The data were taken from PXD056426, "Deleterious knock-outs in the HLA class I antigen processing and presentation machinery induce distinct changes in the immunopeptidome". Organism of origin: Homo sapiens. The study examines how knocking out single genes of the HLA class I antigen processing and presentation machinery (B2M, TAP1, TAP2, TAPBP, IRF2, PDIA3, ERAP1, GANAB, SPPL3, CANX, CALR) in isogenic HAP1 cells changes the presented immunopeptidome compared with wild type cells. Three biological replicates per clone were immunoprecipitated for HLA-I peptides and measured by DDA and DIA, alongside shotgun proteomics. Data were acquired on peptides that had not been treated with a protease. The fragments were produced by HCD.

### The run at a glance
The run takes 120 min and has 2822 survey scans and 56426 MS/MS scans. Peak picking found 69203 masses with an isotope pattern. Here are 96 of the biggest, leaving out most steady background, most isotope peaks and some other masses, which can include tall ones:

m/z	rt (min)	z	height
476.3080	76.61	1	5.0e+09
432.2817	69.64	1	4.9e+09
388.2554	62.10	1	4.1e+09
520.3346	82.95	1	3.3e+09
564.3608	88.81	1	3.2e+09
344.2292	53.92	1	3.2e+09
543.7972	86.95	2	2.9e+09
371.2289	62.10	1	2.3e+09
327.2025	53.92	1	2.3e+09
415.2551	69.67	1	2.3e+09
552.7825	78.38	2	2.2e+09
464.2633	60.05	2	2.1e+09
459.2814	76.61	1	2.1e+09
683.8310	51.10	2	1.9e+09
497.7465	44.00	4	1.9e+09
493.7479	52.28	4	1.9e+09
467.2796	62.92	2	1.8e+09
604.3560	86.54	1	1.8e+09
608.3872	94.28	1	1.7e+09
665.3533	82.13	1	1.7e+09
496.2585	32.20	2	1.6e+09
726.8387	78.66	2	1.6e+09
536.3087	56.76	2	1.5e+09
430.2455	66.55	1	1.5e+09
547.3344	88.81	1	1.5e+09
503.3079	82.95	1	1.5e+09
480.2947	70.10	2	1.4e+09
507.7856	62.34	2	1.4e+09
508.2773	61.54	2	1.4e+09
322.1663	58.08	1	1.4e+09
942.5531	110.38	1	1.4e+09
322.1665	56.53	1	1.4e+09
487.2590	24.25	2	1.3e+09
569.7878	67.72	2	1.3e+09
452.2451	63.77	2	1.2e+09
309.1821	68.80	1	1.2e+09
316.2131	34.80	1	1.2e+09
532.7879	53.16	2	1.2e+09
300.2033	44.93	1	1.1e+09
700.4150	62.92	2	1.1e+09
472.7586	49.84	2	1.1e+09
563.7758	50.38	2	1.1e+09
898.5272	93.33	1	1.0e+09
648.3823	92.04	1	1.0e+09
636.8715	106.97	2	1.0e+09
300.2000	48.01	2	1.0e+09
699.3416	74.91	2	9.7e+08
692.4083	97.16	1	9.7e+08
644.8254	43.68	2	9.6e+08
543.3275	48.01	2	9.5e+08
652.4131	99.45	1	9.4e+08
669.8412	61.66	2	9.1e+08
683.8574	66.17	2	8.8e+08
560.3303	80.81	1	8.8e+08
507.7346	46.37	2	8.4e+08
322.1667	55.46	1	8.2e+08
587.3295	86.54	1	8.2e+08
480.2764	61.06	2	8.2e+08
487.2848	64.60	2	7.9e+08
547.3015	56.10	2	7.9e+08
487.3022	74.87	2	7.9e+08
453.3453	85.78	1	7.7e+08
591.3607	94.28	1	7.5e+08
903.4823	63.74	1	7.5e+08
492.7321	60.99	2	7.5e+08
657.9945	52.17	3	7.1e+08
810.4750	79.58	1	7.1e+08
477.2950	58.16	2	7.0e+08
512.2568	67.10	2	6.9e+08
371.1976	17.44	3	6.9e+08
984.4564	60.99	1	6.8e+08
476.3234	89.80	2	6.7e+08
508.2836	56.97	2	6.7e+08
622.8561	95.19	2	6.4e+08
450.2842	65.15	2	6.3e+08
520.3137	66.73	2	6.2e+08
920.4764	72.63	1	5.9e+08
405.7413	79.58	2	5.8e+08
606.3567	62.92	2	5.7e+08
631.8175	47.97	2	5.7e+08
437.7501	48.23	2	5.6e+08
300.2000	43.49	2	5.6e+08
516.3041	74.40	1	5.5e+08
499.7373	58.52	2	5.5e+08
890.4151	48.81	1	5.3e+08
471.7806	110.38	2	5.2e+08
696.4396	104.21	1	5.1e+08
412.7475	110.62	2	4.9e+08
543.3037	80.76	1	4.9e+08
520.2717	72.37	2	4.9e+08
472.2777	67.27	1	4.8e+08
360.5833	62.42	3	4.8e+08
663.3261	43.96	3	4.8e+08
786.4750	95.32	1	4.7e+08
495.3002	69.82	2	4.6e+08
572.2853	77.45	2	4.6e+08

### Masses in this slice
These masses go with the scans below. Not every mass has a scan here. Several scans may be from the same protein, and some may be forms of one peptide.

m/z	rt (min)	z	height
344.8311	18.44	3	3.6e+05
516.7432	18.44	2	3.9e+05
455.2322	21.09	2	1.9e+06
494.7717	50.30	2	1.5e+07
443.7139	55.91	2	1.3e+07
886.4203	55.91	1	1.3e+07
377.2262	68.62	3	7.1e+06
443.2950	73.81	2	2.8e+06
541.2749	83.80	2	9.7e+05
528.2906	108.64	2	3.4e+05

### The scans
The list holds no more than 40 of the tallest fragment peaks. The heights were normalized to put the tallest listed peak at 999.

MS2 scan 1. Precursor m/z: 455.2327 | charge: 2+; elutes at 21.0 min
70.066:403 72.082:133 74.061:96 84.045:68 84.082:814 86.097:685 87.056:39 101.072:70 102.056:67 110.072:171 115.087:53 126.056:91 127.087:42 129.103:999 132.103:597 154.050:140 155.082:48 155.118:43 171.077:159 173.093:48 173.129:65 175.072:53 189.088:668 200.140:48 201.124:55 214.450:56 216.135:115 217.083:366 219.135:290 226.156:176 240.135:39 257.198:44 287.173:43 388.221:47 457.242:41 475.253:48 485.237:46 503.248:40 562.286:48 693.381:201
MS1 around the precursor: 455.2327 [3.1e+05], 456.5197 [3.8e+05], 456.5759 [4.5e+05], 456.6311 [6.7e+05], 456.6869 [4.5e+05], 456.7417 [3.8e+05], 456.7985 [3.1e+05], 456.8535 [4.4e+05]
Matched peaks: 132.103 y(1)+ +L | 219.135 y(2)+ +S | 189.088 b(2)+ +TS | 503.248 b(5)+ +VSQ | 201.124 y(2)-H2O+ | 171.077 b(2)-H2O+ | 485.237 b(5)-H2O+ | 74.061 a(1)+ | 475.253 a(5)+ | 72.082 imm. V | 84.045 imm. Q-NH3 | 86.097 imm. L/I | 101.072 imm. Q
Peptide candidates:
1) TSVSQTSSL [moderate, 75%]
2) SESKATSSL [very low, 10%]

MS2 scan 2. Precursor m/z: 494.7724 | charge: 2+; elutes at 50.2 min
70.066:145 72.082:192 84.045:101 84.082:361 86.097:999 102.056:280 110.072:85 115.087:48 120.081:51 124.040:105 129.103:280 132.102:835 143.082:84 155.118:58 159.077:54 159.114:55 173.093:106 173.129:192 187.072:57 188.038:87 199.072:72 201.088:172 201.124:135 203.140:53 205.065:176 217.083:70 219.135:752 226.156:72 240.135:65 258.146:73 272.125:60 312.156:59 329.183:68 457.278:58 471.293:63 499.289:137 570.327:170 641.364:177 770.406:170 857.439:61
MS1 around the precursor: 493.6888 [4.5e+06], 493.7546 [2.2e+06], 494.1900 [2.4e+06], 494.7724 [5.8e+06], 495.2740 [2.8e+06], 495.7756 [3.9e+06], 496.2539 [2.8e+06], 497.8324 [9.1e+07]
Matched peaks: 132.102 y(1)+ +L | 219.135 y(2)+ +S | 258.146 b(2)+ +KE | 329.183 b(3)+ +A | 499.289 b(5)+ +GI | 570.327 b(6)+ +A | 641.364 b(7)+ +A | 770.406 b(8)+ +E | 857.439 b(9)+ +S | 201.124 y(2)-H2O+ | 240.135 b(2)-H2O+ | 312.156 b(3)-NH3+ | 471.293 a(5)+ | 115.087 int AA-CO | 143.082 int AA | 173.093 int EA-CO | 199.072 int ES-H2O | 201.088 int EA | 217.083 int ES | 272.125 int AAE | 84.045 imm. E-H2O | 84.082 imm. K-NH3 | 86.097 imm. L/I | 102.056 imm. E
Peptide candidates:
1) KEAGIAAESL [very high, 99%]

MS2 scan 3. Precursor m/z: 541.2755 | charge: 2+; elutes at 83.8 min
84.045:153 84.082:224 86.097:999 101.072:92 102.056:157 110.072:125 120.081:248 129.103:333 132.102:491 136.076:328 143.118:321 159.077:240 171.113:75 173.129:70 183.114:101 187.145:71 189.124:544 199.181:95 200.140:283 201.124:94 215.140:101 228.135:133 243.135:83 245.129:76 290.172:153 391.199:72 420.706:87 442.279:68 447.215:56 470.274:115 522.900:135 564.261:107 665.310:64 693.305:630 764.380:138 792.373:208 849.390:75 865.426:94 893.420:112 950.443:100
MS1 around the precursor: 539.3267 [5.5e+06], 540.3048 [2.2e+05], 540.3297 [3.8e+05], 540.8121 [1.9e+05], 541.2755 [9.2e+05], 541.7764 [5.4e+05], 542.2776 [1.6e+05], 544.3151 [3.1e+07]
Matched peaks: 132.102 y(1)+ +L | 189.124 y(2)+ +G | 290.172 y(3)+ +T | 564.261 b(4)+ | 693.305 b(5)+ +E | 792.373 b(6)+ +V | 893.420 b(7)+ +T | 447.215 b(7)++ | 950.443 b(8)+ +G | 171.113 y(2)-H2O+ | 665.310 a(5)+ | 764.380 a(6)+ | 865.426 a(7)+ | 159.077 int TG | 173.129 int VT-CO | 183.114 int VT-H2O | 201.124 int VT | 84.045 imm. E-H2O | 86.097 imm. L/I | 102.056 imm. E | 120.081 imm. F
Peptide candidates:
1) REMFEVTGL [very high, 99%]

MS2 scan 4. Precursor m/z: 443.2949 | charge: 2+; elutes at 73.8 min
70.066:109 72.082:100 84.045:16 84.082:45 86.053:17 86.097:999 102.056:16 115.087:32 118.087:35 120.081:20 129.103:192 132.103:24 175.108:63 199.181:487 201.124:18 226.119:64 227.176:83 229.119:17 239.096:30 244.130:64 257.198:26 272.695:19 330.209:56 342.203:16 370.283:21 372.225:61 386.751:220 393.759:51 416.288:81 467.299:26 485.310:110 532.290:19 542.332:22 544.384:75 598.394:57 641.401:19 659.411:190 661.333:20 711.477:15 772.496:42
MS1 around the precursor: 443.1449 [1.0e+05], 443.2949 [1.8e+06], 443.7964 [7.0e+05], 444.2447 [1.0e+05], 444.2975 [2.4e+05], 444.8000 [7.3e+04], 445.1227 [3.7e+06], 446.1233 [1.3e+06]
Matched peaks: 118.087 y(1)+ +V | 175.108 y(2)+ +G | 416.288 y(4)+ +KI | 544.384 y(5)+ +K | 272.695 y(5)++ | 659.411 y(6)+ +D | 330.209 y(6)++ | 772.496 y(7)+ +L | 386.751 y(7)++ | 227.176 b(2)+ +LL | 342.203 b(3)+ +D | 598.394 b(5)+ +KK | 711.477 b(6)+ +I | 641.401 y(6)-H2O+ | 199.181 a(2)+ | 201.124 int LD-CO | 229.119 int LD | 244.130 int DK | 257.198 int KK | 370.283 int KKI | 372.225 int DKK | 485.310 int LDKK | 72.082 imm. V | 84.082 imm. K-NH3 | 86.097 imm. L/I
Peptide candidates:
1) LLDKKIGV [very high, 99%]

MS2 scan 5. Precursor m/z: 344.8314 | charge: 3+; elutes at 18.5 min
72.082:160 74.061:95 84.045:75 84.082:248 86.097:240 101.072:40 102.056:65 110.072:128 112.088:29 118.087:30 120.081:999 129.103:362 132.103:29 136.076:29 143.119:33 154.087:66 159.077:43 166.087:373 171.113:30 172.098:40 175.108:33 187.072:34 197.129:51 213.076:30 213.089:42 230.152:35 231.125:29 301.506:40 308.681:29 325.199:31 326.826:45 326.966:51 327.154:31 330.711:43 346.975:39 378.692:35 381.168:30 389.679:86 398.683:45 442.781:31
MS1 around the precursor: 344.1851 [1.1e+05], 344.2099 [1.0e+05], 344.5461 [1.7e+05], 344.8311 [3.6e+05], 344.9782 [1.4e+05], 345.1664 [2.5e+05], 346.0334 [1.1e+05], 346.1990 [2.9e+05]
Matched peaks: 166.087 y(1)+ +F | 398.683 b(7)++ | 389.679 b(7)-H2O++ | 230.152 a(2)+ | 159.077 int GT | 74.061 imm. T | 84.045 imm. E-H2O | 84.082 imm. K-NH3 | 101.072 imm. Q | 102.056 imm. E | 110.072 imm. H | 120.081 imm. F
Peptide candidates:
1) KEHQDGTAF [high, 90%]

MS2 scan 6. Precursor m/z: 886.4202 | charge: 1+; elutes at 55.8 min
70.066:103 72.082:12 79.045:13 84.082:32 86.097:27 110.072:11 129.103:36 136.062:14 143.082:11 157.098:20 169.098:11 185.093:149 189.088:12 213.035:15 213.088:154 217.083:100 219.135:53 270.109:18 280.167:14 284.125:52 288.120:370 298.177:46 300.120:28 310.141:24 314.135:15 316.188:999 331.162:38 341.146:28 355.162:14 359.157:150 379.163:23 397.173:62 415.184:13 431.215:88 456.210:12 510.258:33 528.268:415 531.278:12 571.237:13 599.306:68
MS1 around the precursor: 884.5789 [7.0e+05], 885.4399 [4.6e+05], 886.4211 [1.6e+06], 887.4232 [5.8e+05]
Matched peaks: 219.135 y(2)+ +SL | 316.188 y(3)+ +P | 431.215 y(4)+ +D | 528.268 y(5)+ +P | 599.306 y(6)+ +A | 217.083 b(2)+ +SE | 288.120 b(3)+ +A | 359.157 b(4)+ +A | 456.210 b(5)+ +P | 571.237 b(6)+ +D | 298.177 y(3)-H2O+ | 510.258 y(5)-H2O+ | 341.146 b(4)-H2O+ | 189.088 a(2)+ | 331.162 a(4)+ | 143.082 int AA | 157.098 int PS-CO | 169.098 int AP | 185.093 int PS | 213.088 int PD | 284.125 int APD | 300.120 int DPS | 310.141 int PDP | 355.162 int AAPD | 397.173 int PDPS | 70.066 imm. P | 86.097 imm. L/I
Peptide candidates:
1) SEAAPDPSL [very high, 99%]

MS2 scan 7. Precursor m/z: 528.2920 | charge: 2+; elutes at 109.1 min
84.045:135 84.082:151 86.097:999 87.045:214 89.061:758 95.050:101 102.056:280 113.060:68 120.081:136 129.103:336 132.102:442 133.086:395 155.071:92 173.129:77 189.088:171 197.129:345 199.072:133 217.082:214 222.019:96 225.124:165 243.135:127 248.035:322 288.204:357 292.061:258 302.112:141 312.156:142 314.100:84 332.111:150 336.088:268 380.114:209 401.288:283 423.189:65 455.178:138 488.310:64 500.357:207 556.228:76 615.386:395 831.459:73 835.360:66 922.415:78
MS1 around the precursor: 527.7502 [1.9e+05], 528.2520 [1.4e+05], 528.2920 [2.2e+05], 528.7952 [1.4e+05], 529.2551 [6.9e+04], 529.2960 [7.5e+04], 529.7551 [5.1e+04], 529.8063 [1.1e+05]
Matched peaks: 132.102 y(1)+ +L | 288.204 y(2)+ +R | 401.288 y(3)+ +I | 500.357 y(4)+ +V | 615.386 y(5)+ +D | 831.459 y(7)+ +SE | 225.124 b(2)+ +[Gln->pyro-Glu]-QI | 312.156 b(3)+ +S | 556.228 b(5)+ +ED | 423.189 b(4)-H2O+ | 84.045 a(1)+ | 197.129 a(2)+ | 189.088 int SE-CO | 199.072 int SE-H2O | 217.082 int SE | 314.100 int SED-H2O | 332.111 int SED | 86.097 imm. L/I | 102.056 imm. E
Peptide candidates:
1) [Gln->pyro-Glu]-QISEDVIRL [moderate, 75%]
2) [Gln->pyro-Glu]-QLSEDVIRL [very low, 20%]

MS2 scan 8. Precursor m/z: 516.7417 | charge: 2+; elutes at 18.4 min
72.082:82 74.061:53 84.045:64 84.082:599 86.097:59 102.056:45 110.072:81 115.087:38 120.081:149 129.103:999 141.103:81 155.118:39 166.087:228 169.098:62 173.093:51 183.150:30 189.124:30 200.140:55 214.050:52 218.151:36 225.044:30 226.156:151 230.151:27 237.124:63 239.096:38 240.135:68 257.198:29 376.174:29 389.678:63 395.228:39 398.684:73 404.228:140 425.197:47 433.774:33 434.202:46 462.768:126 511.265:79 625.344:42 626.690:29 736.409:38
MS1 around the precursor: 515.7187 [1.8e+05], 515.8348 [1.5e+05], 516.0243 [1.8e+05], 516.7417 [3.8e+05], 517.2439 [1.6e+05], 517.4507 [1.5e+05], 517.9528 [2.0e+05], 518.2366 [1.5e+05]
Matched peaks: 166.087 y(1)+ +F | 237.124 y(2)+ +A | 398.684 b(7)++ | 434.202 b(8)++ +A | 240.135 b(2)-H2O+ | 389.678 b(7)-H2O++ | 425.197 b(8)-H2O++ | 230.151 a(2)+ | 74.061 imm. T | 84.045 imm. E-H2O | 84.082 imm. K-NH3 | 102.056 imm. E | 110.072 imm. H | 120.081 imm. F
Peptide candidates:
1) KEHQDGTAF [high, 90%]

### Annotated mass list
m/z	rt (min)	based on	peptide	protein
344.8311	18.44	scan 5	KEHQDGTAF	NSD2
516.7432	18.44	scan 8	KEHQDGTAF	NSD2
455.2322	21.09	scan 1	TSVSQTSSL (uncertain)	-
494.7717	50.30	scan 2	KEAGIAAESL	NSD2
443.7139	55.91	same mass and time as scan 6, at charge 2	SEAAPDPSL	PLEKHG4B
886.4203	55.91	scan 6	SEAAPDPSL	PLEKHG4B
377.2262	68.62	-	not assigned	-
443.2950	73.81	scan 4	LLDKKIGV	CCT2
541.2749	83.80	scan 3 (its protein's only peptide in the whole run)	REMFEVTGL	CHID1 (rests on one peptide)
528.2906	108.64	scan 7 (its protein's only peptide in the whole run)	[Gln->pyro-Glu]-QISEDVIRL (I or L uncertain)	SRGAP3 (or a close relative) (rests on one peptide)

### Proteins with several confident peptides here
- Scans 2, 5 and 8: 2 peptides of Histone-lysine N-methyltransferase NSD2 (NSD2, O96028). These scans cover residues 361-370 and 1305-1313 of its 1365 residues.